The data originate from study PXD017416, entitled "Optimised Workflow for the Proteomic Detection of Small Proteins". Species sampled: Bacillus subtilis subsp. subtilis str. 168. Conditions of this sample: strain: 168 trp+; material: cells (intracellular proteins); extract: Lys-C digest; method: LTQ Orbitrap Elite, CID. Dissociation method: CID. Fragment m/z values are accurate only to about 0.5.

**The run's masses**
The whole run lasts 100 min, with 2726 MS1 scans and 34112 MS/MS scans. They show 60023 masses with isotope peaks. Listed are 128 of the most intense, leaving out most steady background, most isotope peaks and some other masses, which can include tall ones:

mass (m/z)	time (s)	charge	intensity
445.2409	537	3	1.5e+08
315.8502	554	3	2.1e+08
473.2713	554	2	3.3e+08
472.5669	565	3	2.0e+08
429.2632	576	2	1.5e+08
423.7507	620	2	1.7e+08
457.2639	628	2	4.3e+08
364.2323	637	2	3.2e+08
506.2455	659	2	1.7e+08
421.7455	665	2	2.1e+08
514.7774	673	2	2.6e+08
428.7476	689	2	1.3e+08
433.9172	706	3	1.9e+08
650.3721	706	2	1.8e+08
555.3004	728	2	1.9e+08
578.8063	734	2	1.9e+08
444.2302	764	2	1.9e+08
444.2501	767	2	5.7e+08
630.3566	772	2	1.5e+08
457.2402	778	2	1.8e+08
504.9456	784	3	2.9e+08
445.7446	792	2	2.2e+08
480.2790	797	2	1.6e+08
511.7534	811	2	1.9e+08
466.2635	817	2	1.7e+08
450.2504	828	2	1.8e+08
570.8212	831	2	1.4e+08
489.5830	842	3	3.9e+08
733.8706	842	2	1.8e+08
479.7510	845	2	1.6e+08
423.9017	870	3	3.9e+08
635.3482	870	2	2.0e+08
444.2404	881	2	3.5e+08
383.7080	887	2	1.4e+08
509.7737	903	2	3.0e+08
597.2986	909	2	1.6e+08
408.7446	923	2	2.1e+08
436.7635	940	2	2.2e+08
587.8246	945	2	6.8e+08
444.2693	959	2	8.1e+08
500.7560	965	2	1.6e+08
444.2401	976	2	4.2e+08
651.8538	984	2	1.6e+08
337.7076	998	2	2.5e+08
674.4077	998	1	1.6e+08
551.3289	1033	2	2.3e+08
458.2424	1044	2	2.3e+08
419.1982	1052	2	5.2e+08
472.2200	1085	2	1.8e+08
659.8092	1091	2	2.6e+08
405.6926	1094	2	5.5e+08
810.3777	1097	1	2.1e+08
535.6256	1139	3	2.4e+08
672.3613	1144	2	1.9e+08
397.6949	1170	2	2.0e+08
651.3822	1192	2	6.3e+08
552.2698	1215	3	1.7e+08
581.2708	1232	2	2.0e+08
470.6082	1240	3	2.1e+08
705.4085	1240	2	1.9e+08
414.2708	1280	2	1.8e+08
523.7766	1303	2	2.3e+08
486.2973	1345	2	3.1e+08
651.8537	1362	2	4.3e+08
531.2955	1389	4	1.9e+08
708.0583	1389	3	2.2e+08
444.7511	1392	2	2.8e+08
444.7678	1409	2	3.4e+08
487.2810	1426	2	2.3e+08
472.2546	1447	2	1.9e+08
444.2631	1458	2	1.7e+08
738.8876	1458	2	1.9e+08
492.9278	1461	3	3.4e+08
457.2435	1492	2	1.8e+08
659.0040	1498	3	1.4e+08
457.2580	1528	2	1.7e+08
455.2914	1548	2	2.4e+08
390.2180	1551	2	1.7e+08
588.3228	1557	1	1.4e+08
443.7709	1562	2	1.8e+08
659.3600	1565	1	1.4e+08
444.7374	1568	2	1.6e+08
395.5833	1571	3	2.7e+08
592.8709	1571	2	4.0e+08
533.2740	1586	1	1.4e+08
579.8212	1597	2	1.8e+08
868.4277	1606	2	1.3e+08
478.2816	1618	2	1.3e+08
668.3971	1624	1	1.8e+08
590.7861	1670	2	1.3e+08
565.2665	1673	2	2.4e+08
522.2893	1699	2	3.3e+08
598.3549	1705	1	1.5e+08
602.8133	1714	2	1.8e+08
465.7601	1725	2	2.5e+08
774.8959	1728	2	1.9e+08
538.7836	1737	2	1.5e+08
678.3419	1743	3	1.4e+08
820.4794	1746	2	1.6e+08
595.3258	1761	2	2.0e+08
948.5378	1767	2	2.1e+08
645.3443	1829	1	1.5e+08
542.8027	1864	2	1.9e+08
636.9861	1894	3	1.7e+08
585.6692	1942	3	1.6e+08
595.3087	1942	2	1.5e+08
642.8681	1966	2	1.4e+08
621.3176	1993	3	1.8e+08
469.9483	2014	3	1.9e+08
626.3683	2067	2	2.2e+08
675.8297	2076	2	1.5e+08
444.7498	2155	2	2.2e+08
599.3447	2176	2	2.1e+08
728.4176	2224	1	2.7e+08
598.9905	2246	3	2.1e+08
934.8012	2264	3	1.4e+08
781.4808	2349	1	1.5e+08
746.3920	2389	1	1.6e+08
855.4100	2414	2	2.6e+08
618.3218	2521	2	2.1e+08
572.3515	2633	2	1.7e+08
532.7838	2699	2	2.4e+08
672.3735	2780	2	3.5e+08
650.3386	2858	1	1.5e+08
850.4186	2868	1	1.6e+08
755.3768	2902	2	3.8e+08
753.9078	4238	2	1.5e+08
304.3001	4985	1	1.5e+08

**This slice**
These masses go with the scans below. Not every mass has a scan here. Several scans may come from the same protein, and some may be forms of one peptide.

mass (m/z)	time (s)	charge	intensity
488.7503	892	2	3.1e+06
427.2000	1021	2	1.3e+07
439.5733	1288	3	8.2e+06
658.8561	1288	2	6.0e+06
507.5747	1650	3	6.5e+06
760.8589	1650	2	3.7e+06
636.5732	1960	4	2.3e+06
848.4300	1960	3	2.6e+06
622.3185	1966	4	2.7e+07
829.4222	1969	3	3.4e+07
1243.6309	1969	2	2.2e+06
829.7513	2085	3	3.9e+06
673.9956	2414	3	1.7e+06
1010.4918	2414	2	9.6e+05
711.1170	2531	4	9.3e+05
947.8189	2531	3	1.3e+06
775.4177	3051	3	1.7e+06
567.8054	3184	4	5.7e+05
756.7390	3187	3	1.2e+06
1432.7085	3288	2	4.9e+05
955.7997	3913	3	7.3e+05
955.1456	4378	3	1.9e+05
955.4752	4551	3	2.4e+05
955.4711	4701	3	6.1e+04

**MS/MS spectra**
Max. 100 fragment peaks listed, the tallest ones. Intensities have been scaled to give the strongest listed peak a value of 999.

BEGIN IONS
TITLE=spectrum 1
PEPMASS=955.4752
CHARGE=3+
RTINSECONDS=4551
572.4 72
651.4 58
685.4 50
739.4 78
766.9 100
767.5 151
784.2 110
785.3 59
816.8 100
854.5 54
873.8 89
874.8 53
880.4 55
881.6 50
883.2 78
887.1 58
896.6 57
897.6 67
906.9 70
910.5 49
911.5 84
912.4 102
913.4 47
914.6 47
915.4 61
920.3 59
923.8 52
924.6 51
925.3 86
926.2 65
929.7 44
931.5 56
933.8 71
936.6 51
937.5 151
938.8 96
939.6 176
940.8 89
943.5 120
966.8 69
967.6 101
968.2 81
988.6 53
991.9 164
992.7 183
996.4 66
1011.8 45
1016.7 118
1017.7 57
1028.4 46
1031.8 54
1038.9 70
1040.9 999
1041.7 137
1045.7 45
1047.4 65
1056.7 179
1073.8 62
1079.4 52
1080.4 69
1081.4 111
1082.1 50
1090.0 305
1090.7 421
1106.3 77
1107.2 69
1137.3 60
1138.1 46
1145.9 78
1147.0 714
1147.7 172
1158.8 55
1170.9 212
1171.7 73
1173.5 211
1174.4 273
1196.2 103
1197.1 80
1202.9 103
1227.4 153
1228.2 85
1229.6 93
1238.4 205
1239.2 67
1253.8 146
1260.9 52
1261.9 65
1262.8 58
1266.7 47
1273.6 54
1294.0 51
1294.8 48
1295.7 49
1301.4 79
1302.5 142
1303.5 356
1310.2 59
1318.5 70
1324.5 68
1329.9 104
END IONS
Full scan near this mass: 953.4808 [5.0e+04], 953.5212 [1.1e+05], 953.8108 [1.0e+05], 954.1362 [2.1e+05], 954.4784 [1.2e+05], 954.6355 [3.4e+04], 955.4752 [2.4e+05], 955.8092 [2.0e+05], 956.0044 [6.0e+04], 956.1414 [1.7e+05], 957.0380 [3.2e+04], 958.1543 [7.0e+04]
Ions assigned: 767.5 y15++, 938.8 y18++ +EDV, 967.6 y19++ +G, 1040.9 y20++ +F, 1090.7 y21++ +V, 1147.0 y22++ +L, 1253.8 y24++ +NV, 572.4 b5, 685.4 b6 +L, 784.2 b7 +V, 931.5 b8 +F, 988.6 b9 +G, 785.3 b7 iso1
Sequence: NDENVLVFGEDVGVN[Deamidated]GGVFRATEGLQK
Conf.: fair
Protein: Pyruvate dehydrogenase E1 component subunit beta (pdhB, P21882), if the peptide is right

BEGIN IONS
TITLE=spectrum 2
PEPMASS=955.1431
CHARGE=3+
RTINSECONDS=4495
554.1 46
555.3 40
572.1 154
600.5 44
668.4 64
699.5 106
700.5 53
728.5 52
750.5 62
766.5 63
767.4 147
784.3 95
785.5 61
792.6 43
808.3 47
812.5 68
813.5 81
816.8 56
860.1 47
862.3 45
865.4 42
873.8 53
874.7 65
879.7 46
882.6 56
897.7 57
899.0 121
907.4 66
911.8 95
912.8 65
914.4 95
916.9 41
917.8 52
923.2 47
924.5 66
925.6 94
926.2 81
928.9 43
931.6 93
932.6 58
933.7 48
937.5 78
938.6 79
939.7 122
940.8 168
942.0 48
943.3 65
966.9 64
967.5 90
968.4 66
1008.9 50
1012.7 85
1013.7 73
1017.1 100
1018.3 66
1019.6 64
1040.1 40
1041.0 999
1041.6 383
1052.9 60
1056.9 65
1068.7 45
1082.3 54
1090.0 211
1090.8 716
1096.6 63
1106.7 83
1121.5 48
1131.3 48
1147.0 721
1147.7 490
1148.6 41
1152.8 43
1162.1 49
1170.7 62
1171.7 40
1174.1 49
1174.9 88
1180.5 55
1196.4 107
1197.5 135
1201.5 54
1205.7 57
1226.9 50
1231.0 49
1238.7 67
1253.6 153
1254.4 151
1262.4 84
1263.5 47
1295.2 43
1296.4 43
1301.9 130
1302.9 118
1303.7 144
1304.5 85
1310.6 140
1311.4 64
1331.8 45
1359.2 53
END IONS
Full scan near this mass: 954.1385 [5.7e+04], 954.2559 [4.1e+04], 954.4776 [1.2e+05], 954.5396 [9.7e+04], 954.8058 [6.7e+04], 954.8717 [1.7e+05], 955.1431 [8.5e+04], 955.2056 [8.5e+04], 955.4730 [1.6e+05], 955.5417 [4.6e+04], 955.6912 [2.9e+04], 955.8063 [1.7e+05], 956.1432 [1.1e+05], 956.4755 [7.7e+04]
Ions assigned: 1205.7 y11, 1041.0 y20++, 1090.0 y21++ +V, 1147.0 y22++ +L, 1196.4 y23++ +V, 1253.6 y24++ +N, 572.1 b5, 784.3 b7 +LV, 931.6 b8 +F, 914.4 b8-NH3, 899.0 b18-H2O++, 1303.7 a12, 767.4 b7-NH3 or y15++, 932.6 b8 iso1
Sequence: NDENVLVFGEDVGVNGGVFRATEGLQK
Conf.: firm
Protein: Pyruvate dehydrogenase E1 component subunit beta (pdhB, P21882)

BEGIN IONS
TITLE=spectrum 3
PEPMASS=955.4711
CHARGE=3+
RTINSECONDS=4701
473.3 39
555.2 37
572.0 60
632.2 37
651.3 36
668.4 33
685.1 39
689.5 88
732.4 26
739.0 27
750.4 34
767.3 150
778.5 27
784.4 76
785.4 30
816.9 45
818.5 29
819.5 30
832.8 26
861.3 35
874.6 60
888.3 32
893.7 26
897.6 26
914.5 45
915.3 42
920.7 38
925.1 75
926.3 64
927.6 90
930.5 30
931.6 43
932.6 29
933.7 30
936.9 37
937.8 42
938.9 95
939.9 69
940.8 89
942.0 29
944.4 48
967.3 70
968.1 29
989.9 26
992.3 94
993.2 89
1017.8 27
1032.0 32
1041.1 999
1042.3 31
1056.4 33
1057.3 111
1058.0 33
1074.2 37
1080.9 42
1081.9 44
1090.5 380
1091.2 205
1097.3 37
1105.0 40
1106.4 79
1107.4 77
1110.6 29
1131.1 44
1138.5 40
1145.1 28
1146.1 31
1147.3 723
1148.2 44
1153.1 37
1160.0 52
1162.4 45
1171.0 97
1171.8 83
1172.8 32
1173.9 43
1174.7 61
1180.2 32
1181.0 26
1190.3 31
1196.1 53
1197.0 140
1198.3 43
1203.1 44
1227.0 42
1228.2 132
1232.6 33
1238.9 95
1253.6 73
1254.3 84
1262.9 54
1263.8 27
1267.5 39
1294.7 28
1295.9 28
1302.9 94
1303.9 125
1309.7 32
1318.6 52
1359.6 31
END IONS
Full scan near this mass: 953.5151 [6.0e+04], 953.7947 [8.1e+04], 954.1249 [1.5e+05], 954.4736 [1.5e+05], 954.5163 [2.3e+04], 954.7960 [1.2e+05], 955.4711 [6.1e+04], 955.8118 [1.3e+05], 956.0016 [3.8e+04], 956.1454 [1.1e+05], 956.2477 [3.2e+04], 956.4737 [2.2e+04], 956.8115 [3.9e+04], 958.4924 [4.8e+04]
Relative to scan 2, the neutral mass is about 0.98 Da heavier. The peaks in common include that scan's b7, b8, y20++, y21++ and y22++.
Ions assigned: 689.5 y13++, 938.9 y18++, 1041.1 y20++ +FG, 1090.5 y21++ +V, 1147.3 y22++ +L, 1197.0 y23++ +V, 473.3 b4, 784.4 b7 +VLV, 931.6 b8 +F, 1232.6 b11 +GED, 1238.9 b24++, 767.3 y15++ or b7-NH3, 785.4 b7 iso1, 932.6 b8 iso1
Sequence: NDENVLVFGEDVGVN[Deamidated]GGVFRATEGLQK
Conf.: good
Competing matches: NDENVLVFGEDVGVNGGVFRATEGLQ[Deamidated]K - speculative
Positional isomers that this scan does not fully resolve.
Protein: Pyruvate dehydrogenase E1 component subunit beta (pdhB, P21882)

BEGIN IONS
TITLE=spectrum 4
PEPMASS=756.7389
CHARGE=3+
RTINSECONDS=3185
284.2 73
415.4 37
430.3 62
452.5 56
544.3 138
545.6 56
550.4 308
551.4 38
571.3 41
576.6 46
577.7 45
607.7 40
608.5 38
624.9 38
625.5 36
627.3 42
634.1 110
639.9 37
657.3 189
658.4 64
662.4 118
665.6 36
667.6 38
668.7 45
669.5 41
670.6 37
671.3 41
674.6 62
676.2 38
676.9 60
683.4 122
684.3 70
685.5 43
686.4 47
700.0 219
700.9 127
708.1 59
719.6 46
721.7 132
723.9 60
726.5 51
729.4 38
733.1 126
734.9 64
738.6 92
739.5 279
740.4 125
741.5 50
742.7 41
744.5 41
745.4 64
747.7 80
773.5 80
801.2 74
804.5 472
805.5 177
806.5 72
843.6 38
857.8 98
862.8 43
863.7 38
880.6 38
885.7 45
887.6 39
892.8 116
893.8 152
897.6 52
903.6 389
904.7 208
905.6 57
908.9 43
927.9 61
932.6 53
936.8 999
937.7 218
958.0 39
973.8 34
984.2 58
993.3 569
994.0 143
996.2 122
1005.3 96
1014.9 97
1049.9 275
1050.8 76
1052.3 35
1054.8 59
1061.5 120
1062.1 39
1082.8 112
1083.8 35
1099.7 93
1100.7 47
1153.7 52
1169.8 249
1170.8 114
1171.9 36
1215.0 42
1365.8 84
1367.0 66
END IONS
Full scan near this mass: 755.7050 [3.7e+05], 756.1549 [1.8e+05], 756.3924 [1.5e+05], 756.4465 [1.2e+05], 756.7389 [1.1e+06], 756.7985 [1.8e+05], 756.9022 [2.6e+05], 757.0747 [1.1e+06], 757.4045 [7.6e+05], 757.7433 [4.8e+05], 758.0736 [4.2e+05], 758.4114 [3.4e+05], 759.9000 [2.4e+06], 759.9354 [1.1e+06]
Ions assigned: 415.4 y3 +HMK, 544.3 y4 +E, 657.3 y5 +L, 804.5 y6 +F, 903.6 y7 +V, 1099.7 y9 +PV, 550.4 y9++, 665.6 y11++ +N[Deamidated]D, 857.8 y14++ +IRD, 936.8 y16++ +SA, 993.3 y17++ +I, 662.4 y17+++, 1049.9 y18++ +L, 284.2 b3 +GLL, 1054.8 b10, 1169.8 b11 +D, 634.1 b12++ +P, 1365.8 b13 +V, 683.4 b13++, 733.1 b14++ +V, 996.2 b18++, 1061.5 b19++ +M, 658.4 y5 iso1, 805.5 y6 iso1, 904.7 y7 iso1, 1100.7 y9 iso1, 1170.8 b11 iso1, 1367.0 b13 iso1
Sequence: GLLISAIRDN[Deamidated]DPVVFLEHMK
Conf.: good
Protein: Pyruvate dehydrogenase E1 component subunit beta (pdhB, P21882)

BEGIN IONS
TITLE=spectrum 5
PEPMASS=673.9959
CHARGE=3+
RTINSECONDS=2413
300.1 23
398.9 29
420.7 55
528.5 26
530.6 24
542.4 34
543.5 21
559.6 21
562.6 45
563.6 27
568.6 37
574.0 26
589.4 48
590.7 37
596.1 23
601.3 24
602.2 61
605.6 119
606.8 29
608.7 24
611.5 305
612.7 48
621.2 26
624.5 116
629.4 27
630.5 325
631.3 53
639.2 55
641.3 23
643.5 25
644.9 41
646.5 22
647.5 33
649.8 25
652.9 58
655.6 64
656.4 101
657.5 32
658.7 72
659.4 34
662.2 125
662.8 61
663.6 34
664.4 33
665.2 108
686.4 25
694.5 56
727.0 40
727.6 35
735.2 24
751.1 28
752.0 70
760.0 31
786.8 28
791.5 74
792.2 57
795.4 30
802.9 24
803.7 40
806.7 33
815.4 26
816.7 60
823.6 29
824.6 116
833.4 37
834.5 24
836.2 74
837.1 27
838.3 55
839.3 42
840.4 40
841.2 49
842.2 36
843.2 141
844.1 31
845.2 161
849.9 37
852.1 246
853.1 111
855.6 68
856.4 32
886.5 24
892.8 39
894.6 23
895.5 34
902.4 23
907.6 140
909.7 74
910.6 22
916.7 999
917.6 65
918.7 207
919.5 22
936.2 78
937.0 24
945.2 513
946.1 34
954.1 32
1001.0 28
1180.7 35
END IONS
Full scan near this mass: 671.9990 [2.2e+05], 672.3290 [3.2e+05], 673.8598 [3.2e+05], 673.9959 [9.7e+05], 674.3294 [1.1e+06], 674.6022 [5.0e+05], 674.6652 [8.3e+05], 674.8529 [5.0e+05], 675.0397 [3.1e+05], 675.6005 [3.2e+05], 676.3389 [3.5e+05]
Ions assigned: 1180.7 y11, 845.2 y17++, 918.7 y18++ +F, 852.1 b17++, 916.7 b18++ +E, 611.5 b18+++, 945.2 b19++ +G, 630.5 b19+++, 843.2 b17-H2O++, 907.6 b18-H2O++, 605.6 b18-H2O+++, 624.5 b19-H2O+++
Sequence: SPFGGGVHTPELHADSLEGL
Conf.: firm
Protein: Pyruvate dehydrogenase E1 component subunit beta (pdhB, P21882)

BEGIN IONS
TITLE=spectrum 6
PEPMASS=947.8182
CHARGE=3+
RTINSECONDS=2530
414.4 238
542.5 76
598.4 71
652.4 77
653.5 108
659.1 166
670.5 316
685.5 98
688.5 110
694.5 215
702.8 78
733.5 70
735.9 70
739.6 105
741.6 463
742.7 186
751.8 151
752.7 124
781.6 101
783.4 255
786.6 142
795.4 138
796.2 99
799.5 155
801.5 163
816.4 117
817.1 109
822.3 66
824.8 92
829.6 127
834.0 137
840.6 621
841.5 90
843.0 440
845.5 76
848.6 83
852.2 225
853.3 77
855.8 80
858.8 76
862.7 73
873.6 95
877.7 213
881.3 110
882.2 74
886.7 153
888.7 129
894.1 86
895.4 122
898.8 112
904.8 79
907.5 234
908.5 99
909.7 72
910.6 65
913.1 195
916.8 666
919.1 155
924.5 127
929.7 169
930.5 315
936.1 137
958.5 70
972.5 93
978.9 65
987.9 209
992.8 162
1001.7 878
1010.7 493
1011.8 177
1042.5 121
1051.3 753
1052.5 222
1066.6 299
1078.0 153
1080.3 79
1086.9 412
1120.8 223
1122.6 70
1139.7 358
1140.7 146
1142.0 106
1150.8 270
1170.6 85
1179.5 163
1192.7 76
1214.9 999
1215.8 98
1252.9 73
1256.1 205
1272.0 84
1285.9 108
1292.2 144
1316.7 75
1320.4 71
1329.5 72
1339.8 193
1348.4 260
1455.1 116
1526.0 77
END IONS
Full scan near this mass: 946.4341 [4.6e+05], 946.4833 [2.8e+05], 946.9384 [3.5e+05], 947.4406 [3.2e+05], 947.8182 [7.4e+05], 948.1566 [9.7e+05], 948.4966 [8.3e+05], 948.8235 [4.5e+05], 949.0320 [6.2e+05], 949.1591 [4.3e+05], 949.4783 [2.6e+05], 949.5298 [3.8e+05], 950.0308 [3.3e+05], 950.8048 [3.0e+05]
Relative to scan 5, this peptide measures about 821.47 Da heavier. The peaks in common include scan 5's b17++ and b18++. Shifted by that mass, divided by the ion's charge: that scan's y17++ to 1256.1 (y25++ here), y18++ to 1329.5 (y26++ here).
Ions assigned: 414.4 y4, 542.5 y5 +Q, 670.5 y6 +Q, 741.6 y7 +A, 840.6 y8 +V, 1010.7 y10 +GL, 1139.7 y11 +E, 1252.9 y12 +L, 1339.8 y13 +S, 1526.0 y15 +AD, 888.7 y17++ +LH, 1120.8 y21++, 1256.1 y25++, 1329.5 y26++ +F, 1066.6 b11, 1316.7 b13 +LH, 659.1 b13++, 694.5 b14++ +A, 795.4 b16++ +DS, 852.2 b17++ +L, 916.8 b18++ +E, 1051.3 b21++ +GLV, 1086.9 b22++ +A, 1150.8 b23++ +Q, 1214.9 b24++ +Q, 1348.4 b27++ +PGI, 652.4 y6-H2O, 1320.4 y26-H2O++, 685.5 b14-H2O++, 786.6 b16-H2O++, 907.5 b18-H2O++, 936.1 b19-H2O++, 1001.7 y19++ or b20++, 742.7 y7 iso1, 841.5 y8 iso1, 1011.8 y10 iso1, 1140.7 y11 iso1
Sequence: SPFGGGVHTPELHADSLEGLVAQQPGIK
Conf.: firm
Protein: Pyruvate dehydrogenase E1 component subunit beta (pdhB, P21882)

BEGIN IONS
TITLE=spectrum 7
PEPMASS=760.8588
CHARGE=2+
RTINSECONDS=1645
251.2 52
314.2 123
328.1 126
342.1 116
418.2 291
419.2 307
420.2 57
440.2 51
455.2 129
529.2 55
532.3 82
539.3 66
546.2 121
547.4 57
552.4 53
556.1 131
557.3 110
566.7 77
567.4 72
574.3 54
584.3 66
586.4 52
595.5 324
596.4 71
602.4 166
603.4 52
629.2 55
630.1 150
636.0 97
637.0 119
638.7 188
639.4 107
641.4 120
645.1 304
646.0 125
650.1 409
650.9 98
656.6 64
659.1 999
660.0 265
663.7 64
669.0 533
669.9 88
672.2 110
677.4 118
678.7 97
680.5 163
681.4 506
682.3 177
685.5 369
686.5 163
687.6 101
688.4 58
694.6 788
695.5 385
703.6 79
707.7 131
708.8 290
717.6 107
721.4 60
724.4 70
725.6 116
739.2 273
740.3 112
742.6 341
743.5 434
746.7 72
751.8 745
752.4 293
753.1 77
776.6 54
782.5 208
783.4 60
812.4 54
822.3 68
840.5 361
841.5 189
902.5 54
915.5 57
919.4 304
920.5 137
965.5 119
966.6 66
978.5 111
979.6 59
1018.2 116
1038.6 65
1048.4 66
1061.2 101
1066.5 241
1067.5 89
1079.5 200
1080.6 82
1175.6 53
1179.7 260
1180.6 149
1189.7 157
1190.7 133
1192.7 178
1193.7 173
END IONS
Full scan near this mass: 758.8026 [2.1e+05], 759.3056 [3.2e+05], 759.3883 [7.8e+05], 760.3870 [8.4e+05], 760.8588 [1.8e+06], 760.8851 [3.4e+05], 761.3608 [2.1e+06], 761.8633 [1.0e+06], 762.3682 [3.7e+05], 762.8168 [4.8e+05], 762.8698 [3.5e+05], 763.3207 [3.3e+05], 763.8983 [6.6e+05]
Against scan 5, this peptide measures about 499.26 Da lighter. Shifted by that mass, divided by the ion's charge: that scan's y11 to 681.4 (y6 here), y17++ to 595.5 (y12++ here), y18++ to 669.0 (y13++ here).
Ions assigned: 342.1 y3 +HAD, 455.2 y4 +L, 681.4 y6 +PE, 782.5 y7 +T, 919.4 y8 +H, 1189.7 y12, 595.5 y12++, 669.0 y13++ +F, 717.6 y14++ +P, 602.4 b7, 840.5 b9 +HT, 1066.5 b11 +PE, 1179.7 b12 +L, 659.1 b13++ +H, 694.6 b14++ +A, 314.2 b3-H2O, 721.4 b8-H2O, 418.2 a5, 574.3 a7, 1038.6 a11, 751.8 precursor-H2O++, 603.4 b7 iso1, 682.3 y6 iso1, 783.4 y7 iso1, 841.5 b9 iso1, 920.5 y8 iso1, 1067.5 b11 iso1, 1180.6 b12 iso1, 1190.7 y12 iso1
Sequence: SPFGGGVHTPELHAD
Conf.: firm
Protein: Pyruvate dehydrogenase E1 component subunit beta (pdhB, P21882)

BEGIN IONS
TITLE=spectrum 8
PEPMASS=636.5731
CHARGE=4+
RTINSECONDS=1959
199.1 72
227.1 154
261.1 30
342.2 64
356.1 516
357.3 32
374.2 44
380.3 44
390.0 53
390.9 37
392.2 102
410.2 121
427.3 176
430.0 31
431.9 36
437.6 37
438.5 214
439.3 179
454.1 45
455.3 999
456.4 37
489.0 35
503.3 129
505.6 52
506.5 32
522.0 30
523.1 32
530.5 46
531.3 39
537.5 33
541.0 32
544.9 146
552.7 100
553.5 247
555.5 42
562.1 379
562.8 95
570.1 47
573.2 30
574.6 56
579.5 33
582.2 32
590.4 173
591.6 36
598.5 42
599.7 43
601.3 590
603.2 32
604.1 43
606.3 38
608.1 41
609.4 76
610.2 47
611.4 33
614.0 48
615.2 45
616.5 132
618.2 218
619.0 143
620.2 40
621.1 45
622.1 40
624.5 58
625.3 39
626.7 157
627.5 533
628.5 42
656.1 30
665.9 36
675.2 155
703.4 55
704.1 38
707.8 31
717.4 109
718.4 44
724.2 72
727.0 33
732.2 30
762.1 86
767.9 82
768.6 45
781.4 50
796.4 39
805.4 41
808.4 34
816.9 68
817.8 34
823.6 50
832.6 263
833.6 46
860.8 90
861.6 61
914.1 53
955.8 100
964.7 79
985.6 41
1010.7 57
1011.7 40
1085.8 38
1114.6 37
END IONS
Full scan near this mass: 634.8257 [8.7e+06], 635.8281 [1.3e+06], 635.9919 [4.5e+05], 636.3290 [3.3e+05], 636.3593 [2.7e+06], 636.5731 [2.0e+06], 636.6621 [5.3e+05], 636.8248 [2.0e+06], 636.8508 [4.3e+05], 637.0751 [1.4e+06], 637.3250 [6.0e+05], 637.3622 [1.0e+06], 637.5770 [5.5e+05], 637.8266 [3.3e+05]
Ions assigned: no ion series assigned
Sequence: no reliable match

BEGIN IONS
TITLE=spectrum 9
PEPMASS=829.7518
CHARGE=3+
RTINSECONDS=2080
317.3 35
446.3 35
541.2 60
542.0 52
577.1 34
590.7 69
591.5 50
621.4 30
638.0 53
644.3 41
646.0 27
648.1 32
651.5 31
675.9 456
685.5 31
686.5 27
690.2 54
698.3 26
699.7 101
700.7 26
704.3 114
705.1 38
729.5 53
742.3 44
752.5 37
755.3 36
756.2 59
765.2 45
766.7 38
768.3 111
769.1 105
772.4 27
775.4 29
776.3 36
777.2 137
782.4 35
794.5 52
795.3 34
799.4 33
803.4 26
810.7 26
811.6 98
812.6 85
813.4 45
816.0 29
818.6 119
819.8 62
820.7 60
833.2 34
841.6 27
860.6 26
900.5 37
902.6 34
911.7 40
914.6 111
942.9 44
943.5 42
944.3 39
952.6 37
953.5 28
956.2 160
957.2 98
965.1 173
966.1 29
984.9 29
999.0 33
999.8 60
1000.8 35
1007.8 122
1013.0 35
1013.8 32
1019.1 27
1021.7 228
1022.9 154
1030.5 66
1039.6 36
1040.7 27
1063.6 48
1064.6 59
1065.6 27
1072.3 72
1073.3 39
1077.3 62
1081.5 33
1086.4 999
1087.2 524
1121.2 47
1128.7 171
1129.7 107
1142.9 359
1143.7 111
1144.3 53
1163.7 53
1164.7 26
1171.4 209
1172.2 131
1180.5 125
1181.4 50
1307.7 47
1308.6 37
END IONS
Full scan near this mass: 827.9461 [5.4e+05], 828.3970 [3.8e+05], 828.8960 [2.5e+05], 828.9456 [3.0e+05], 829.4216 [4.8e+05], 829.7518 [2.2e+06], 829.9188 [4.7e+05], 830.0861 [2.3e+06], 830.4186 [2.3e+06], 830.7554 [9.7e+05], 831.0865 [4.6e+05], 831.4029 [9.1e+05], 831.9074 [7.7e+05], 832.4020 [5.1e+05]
Ions assigned: 317.3 y3 +LGK, 446.3 y4 +E, 1307.7 y11, 1180.5 b9, 914.6 b14++, 965.1 b15++ +T, 1021.7 b16++ +I, 1086.4 b17++ +E, 1142.9 b18++ +L, 1171.4 b19++ +G, 956.2 b15-H2O++, 704.3 y12++ or b11++, 768.3 y13++ or b12++, 1181.4 b9 iso1, 1308.6 y11 iso1
Sequence: LYRSFRQ[Deamidated]EVPEEEYTIELGK
Conf.: tentative
Competing matches: LYRSFR[Deamidated]QEVPEEEYTIELGK - speculative
Positional isomers that this scan does not fully resolve.
Protein: Pyruvate dehydrogenase E1 component subunit beta (pdhB, P21882), if the peptide is right

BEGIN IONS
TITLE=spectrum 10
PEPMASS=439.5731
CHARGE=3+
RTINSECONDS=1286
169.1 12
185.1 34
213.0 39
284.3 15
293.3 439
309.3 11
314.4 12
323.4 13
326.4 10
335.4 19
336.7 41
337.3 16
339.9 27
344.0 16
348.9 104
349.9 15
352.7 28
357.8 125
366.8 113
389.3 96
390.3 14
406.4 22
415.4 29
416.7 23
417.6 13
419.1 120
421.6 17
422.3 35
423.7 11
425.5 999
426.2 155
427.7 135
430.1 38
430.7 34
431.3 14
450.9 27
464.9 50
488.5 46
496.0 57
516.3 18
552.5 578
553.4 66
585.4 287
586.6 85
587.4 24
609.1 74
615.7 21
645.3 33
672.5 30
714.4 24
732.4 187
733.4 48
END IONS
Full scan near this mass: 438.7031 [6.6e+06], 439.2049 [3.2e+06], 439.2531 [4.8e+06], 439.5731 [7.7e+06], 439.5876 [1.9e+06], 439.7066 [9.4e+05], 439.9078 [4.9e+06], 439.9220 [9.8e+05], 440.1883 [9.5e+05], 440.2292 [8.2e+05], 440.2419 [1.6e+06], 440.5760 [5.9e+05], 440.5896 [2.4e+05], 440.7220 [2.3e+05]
Ions assigned: 389.3 y3 +TIR, 488.5 y4 +V, 585.4 y5 +P, 293.3 y5++, 672.5 y6 +S, 336.7 y6++, 645.3 b6, 732.4 b7 +S, 366.8 b7++, 415.4 b8++ +P, 464.9 b9++ +V, 714.4 b7-H2O, 357.8 b7-H2O++, 390.3 y3 iso1, 586.6 y5 iso1, 733.4 b7 iso1
Sequence: SGGRWTSPVTIR
Conf.: firm
Protein: Pyruvate dehydrogenase E1 component subunit beta (pdhB, P21882)

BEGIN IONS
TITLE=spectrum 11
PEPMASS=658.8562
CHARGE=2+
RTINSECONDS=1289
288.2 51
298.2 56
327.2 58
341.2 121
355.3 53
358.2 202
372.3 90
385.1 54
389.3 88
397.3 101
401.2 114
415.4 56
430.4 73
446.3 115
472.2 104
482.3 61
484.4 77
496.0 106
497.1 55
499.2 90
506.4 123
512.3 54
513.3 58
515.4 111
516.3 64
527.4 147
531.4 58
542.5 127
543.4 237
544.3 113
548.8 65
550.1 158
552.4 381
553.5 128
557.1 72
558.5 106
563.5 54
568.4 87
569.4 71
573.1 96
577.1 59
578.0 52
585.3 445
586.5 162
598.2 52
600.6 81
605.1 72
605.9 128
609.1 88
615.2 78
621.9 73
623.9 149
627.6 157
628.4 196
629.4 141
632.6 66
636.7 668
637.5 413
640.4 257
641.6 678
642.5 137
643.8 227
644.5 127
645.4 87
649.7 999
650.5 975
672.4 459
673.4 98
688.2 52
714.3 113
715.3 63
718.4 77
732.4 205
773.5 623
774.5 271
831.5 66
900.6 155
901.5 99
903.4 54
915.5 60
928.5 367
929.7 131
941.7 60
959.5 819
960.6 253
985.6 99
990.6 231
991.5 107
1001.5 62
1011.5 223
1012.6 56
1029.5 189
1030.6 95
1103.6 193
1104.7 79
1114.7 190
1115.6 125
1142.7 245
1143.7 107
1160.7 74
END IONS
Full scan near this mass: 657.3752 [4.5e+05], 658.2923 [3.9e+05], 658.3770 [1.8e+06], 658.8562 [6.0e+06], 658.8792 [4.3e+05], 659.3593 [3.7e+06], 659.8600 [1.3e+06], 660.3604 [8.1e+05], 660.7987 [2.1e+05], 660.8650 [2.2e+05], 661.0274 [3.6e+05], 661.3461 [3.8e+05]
The same neutral mass as scan 10, in a different charge state and at about the same time. The peaks in common include scan 10's b7, y3, y5 and y6.
Ions assigned: 288.2 y2 +IR, 389.3 y3 +T, 585.3 y5 +PV, 672.4 y6 +S, 773.5 y7 +T, 959.5 y8 +W, 1115.6 y9 +R, 558.5 y9++, 358.2 b4, 732.4 b7 +WTS, 928.5 b9 +PV, 1029.5 b10 +T, 1142.7 b11 +I, 341.2 b4-NH3, 714.3 b7-H2O, 1011.5 b10-H2O, 1001.5 a10, 649.7 precursor-H2O++, 673.4 y6 iso1, 774.5 y7 iso1, 929.7 b9 iso1, 960.6 y8 iso1, 1030.6 b10 iso1, 1143.7 b11 iso1
Sequence: SGGRWTSPVTIR
Conf.: firm
Protein: Pyruvate dehydrogenase E1 component subunit beta (pdhB, P21882)

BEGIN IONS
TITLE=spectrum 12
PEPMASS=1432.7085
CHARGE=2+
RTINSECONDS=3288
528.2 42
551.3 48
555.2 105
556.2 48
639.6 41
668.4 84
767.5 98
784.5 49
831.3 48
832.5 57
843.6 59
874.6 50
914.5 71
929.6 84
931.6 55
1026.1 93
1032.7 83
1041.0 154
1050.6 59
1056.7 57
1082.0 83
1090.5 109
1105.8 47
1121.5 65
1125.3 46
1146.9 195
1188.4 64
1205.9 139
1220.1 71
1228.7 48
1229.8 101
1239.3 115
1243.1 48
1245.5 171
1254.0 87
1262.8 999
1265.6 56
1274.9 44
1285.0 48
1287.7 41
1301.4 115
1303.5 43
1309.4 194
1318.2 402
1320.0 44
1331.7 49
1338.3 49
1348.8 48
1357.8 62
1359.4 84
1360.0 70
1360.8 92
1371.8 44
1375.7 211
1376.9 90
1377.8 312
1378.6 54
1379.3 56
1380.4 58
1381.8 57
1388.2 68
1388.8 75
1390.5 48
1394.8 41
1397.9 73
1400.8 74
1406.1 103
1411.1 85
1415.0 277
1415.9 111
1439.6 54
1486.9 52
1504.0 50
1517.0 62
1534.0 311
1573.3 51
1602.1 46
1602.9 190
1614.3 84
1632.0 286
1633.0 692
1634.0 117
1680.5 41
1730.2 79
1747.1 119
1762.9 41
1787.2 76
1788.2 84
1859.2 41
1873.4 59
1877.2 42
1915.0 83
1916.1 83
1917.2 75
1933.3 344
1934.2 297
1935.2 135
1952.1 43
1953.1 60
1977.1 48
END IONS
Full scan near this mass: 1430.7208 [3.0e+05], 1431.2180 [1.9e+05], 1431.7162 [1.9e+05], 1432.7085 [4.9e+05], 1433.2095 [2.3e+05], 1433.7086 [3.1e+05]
Same neutral mass as scan 3, at another charge, but 24 min earlier. Recurring here: scan 3's b7, b8, b24++ and y20++.
Ions assigned: 1205.9 y11, 1262.8 y12 +G, 1377.8 y13 +N[Deamidated], 1534.0 y15 +GV, 1633.0 y16 +V, 874.6 y17++ +D, 1877.2 y18 +E, 1041.0 y20++ +FG, 1254.0 y24++, 1318.2 y25++ +E, 1375.7 y26++ +D, 784.5 b7, 931.6 b8 +F, 1331.7 b12, 1388.8 b13 +G, 1602.9 b15 +VN[Deamidated], 1239.3 b24++, 1517.0 y15-NH3, 1730.2 y17-H2O, 1859.2 y18-H2O, 1309.4 y25-H2O++, 555.2 b5-NH3, 668.4 b6-NH3, 767.5 b7-NH3, 914.5 b8-NH3, 1371.8 b13-NH3, 1360.8 y13-NH3 or a13, 556.2 b5-NH3 iso1, 1378.6 y13 iso1, 1634.0 y16 iso1
Sequence: NDENVLVFGEDVGVN[Deamidated]GGVFRATEGLQK
Conf.: firm
Protein: Pyruvate dehydrogenase E1 component subunit beta (pdhB, P21882)

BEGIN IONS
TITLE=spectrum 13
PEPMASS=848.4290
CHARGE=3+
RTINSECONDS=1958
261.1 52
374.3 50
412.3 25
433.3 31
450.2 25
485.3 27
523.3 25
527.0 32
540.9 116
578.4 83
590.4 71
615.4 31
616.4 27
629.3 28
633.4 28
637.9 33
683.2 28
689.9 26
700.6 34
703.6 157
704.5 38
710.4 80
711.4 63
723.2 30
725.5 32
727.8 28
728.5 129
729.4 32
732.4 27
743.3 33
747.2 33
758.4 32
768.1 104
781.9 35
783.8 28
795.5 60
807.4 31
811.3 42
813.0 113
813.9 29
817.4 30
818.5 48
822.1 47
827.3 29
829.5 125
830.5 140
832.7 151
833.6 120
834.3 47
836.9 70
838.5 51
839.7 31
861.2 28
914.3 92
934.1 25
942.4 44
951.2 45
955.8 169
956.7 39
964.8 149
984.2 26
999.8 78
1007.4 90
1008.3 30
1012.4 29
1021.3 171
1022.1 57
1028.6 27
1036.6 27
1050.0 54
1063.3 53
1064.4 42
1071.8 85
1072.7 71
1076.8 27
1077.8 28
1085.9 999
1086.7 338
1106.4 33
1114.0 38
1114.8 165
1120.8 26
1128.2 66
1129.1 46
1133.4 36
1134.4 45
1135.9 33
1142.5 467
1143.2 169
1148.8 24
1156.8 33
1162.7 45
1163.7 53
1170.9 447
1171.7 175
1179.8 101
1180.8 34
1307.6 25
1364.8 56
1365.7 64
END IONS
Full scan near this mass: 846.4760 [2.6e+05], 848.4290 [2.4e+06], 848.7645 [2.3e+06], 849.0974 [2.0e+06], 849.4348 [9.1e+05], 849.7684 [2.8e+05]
Ions assigned: no ion series assigned
Sequence: not identified

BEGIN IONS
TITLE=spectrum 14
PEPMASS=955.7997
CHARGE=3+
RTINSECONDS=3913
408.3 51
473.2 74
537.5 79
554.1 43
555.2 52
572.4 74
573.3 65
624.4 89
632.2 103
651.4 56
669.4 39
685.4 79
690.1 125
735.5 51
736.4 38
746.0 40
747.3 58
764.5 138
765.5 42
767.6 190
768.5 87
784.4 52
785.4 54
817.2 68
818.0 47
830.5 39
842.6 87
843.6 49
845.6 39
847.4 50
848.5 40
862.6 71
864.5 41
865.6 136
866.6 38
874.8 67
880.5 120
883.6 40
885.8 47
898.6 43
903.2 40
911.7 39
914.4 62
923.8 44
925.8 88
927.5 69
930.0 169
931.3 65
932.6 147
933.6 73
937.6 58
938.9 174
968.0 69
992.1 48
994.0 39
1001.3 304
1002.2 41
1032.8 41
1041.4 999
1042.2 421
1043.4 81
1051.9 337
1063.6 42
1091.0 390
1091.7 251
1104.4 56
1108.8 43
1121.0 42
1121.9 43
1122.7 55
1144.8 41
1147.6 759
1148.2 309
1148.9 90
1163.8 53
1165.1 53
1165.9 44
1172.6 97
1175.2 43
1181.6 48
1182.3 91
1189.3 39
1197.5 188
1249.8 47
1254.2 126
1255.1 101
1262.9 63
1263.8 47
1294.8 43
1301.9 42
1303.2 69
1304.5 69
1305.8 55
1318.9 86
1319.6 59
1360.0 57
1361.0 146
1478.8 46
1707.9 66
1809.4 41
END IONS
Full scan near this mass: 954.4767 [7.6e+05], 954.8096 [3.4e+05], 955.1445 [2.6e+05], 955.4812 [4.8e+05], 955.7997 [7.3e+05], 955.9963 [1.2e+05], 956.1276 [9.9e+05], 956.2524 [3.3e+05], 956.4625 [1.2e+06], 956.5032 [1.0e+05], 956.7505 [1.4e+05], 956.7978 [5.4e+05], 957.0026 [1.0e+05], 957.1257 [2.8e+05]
Relative to scan 12, the neutral mass is about 0.97 Da heavier. The peaks in common include that scan's b7, b8, y20++ and y24++.
Ions assigned: 747.3 y7, 632.2 y12++, 690.1 y13++ +N[Deamidated], 968.0 y19++, 1041.4 y20++ +F, 1091.0 y21++ +V, 1147.6 y22++ +L, 1197.5 y23++ +V, 1254.2 y24++ +N, 1318.9 y25++ +E, 473.2 b4, 572.4 b5 +V, 685.4 b6 +L, 784.4 b7 +V, 931.3 b8 +F, 555.2 b5-NH3, 914.4 b8-NH3
Sequence: NDENVLVFGEDVGVN[Deamidated]GGVFRATEGLQ[Deamidated]K
Conf.: good
Protein: Pyruvate dehydrogenase E1 component subunit beta (pdhB, P21882)

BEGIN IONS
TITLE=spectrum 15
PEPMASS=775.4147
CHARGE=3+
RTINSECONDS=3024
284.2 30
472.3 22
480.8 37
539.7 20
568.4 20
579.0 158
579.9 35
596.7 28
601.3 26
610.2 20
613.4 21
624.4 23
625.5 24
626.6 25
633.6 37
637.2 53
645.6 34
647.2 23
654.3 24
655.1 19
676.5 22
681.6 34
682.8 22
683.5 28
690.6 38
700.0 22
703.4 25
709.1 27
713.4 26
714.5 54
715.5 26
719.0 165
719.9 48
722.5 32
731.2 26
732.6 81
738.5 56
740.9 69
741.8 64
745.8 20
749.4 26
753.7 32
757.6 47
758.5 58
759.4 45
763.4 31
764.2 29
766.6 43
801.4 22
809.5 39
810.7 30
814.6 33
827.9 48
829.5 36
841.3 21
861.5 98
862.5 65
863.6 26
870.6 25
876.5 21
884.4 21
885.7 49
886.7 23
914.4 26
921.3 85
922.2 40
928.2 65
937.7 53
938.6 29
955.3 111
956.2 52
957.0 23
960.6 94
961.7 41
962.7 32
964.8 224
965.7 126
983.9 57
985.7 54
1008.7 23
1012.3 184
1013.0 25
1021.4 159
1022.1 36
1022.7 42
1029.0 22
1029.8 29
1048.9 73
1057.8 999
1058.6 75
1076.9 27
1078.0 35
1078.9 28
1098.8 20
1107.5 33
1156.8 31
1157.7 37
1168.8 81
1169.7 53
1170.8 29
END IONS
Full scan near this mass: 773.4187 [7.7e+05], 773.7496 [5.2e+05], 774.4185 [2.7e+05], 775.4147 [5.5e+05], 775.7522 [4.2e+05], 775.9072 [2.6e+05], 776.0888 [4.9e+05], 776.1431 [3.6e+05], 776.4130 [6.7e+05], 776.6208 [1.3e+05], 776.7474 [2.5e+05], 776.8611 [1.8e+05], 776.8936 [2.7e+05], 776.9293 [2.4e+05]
Ions assigned: 472.3 y3 +HM[Carbamidomethyl]K, 601.3 y4 +E, 714.5 y5 +L, 861.5 y6 +F, 960.6 y7 +V, 1156.8 y9 +PV, 579.0 y9++, 921.3 y15++, 964.8 y16++ +S, 1021.4 y17++ +I, 719.0 y18+++ +L, 284.2 b3 +GLL, 1168.8 b11, 732.6 b14++ +PVV, 1012.3 y17-H2O++, 715.5 y5 iso1, 961.7 y7 iso1, 1169.7 b11 iso1
Sequence: GLLISAIRDNDPVVFLEHM[Carbamidomethyl]K
Conf.: tentative
Competing matches: GLLISAIRDNDPVVFLEH[Carbamidomethyl]MK - speculative; GLLISAIRDNDPVVFLE[Carbamidomethyl]HMK - speculative
Positional isomers that this scan does not fully resolve.
Protein: Pyruvate dehydrogenase E1 component subunit beta (pdhB, P21882), if the peptide is right

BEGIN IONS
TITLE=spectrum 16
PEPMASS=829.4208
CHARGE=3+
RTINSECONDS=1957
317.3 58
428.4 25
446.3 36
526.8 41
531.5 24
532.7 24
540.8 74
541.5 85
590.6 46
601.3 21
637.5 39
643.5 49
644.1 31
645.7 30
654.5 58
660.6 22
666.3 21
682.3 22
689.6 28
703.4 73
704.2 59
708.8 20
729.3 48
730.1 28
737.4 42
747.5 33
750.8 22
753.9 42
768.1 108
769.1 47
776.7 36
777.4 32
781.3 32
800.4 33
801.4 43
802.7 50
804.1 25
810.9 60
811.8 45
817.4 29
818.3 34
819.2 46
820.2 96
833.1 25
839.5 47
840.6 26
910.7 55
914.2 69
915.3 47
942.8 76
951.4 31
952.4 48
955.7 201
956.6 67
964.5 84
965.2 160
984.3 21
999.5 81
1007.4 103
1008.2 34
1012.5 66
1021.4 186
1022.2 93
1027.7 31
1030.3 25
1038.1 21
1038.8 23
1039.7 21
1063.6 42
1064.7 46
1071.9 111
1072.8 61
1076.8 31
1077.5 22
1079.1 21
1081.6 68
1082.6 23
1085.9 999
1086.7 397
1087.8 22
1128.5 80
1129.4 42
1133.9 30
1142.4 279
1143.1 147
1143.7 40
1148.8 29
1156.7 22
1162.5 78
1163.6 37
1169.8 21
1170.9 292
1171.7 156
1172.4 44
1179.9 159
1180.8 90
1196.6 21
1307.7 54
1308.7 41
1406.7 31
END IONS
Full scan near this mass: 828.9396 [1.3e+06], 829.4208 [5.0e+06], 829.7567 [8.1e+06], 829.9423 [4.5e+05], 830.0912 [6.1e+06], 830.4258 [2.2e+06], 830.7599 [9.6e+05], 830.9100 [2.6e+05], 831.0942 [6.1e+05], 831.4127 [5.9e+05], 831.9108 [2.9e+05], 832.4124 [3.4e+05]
Ions assigned: 317.3 y3 +LGK, 446.3 y4 +E, 952.4 y8, 1081.6 y9 +E, 1307.7 y11 +PE, 1406.7 y12 +V, 951.4 b7, 768.1 b12++, 964.5 b15++ +EYT, 1021.4 b16++ +I, 1085.9 b17++ +E, 1142.4 b18++ +L, 1170.9 b19++ +G, 955.7 b15-H2O++, 1082.6 y9 iso1, 1308.7 y11 iso1
Sequence: LYRSFRQEVPEEEYTIELGK
Conf.: firm
Protein: Pyruvate dehydrogenase E1 component subunit beta (pdhB, P21882)

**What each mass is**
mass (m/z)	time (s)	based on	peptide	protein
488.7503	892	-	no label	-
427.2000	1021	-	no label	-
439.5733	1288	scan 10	SGGRWTSPVTIR	pdhB
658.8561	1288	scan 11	SGGRWTSPVTIR	pdhB
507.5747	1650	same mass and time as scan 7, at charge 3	SPFGGGVHTPELHAD	pdhB
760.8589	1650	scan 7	SPFGGGVHTPELHAD	pdhB
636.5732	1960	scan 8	no label	-
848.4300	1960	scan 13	no label	-
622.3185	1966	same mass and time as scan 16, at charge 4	LYRSFRQEVPEEEYTIELGK	pdhB
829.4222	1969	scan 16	LYRSFRQEVPEEEYTIELGK	pdhB
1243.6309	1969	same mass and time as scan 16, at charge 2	LYRSFRQEVPEEEYTIELGK	pdhB
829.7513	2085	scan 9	LYRSFRQ[Deamidated]EVPEEEYTIELGK (uncertain)	pdhB, if the peptide is right
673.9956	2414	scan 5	SPFGGGVHTPELHADSLEGL	pdhB
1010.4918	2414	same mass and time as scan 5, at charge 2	SPFGGGVHTPELHADSLEGL	pdhB
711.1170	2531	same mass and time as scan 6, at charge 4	SPFGGGVHTPELHADSLEGLVAQQPGIK	pdhB
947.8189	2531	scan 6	SPFGGGVHTPELHADSLEGLVAQQPGIK	pdhB
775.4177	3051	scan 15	GLLISAIRDNDPVVFLEHM[Carbamidomethyl]K (only a guess)	pdhB, if the peptide is right
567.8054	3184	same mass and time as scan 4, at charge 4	GLLISAIRDN[Deamidated]DPVVFLEHMK	pdhB
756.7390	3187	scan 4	GLLISAIRDN[Deamidated]DPVVFLEHMK	pdhB
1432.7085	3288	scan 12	NDENVLVFGEDVGVN[Deamidated]GGVFRATEGLQK	pdhB
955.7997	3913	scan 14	NDENVLVFGEDVGVN[Deamidated]GGVFRATEGLQ[Deamidated]K	pdhB
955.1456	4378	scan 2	NDENVLVFGEDVGVNGGVFRATEGLQK	pdhB
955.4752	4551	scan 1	NDENVLVFGEDVGVN[Deamidated]GGVFRATEGLQK (uncertain)	pdhB, if the peptide is right
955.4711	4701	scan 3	NDENVLVFGEDVGVN[Deamidated]GGVFRATEGLQK (site uncertain)	pdhB

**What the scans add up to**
- Scans 2, 3, 4, 5, 6, 7, 10, 11, 12, 14 and 16: 7 peptides of Pyruvate dehydrogenase E1 component subunit beta (pdhB, P21882). These scans cover residues 20-46, 105-144 and 156-195 of its 325 residues. Scans 1, 9 and 15 may belong here too.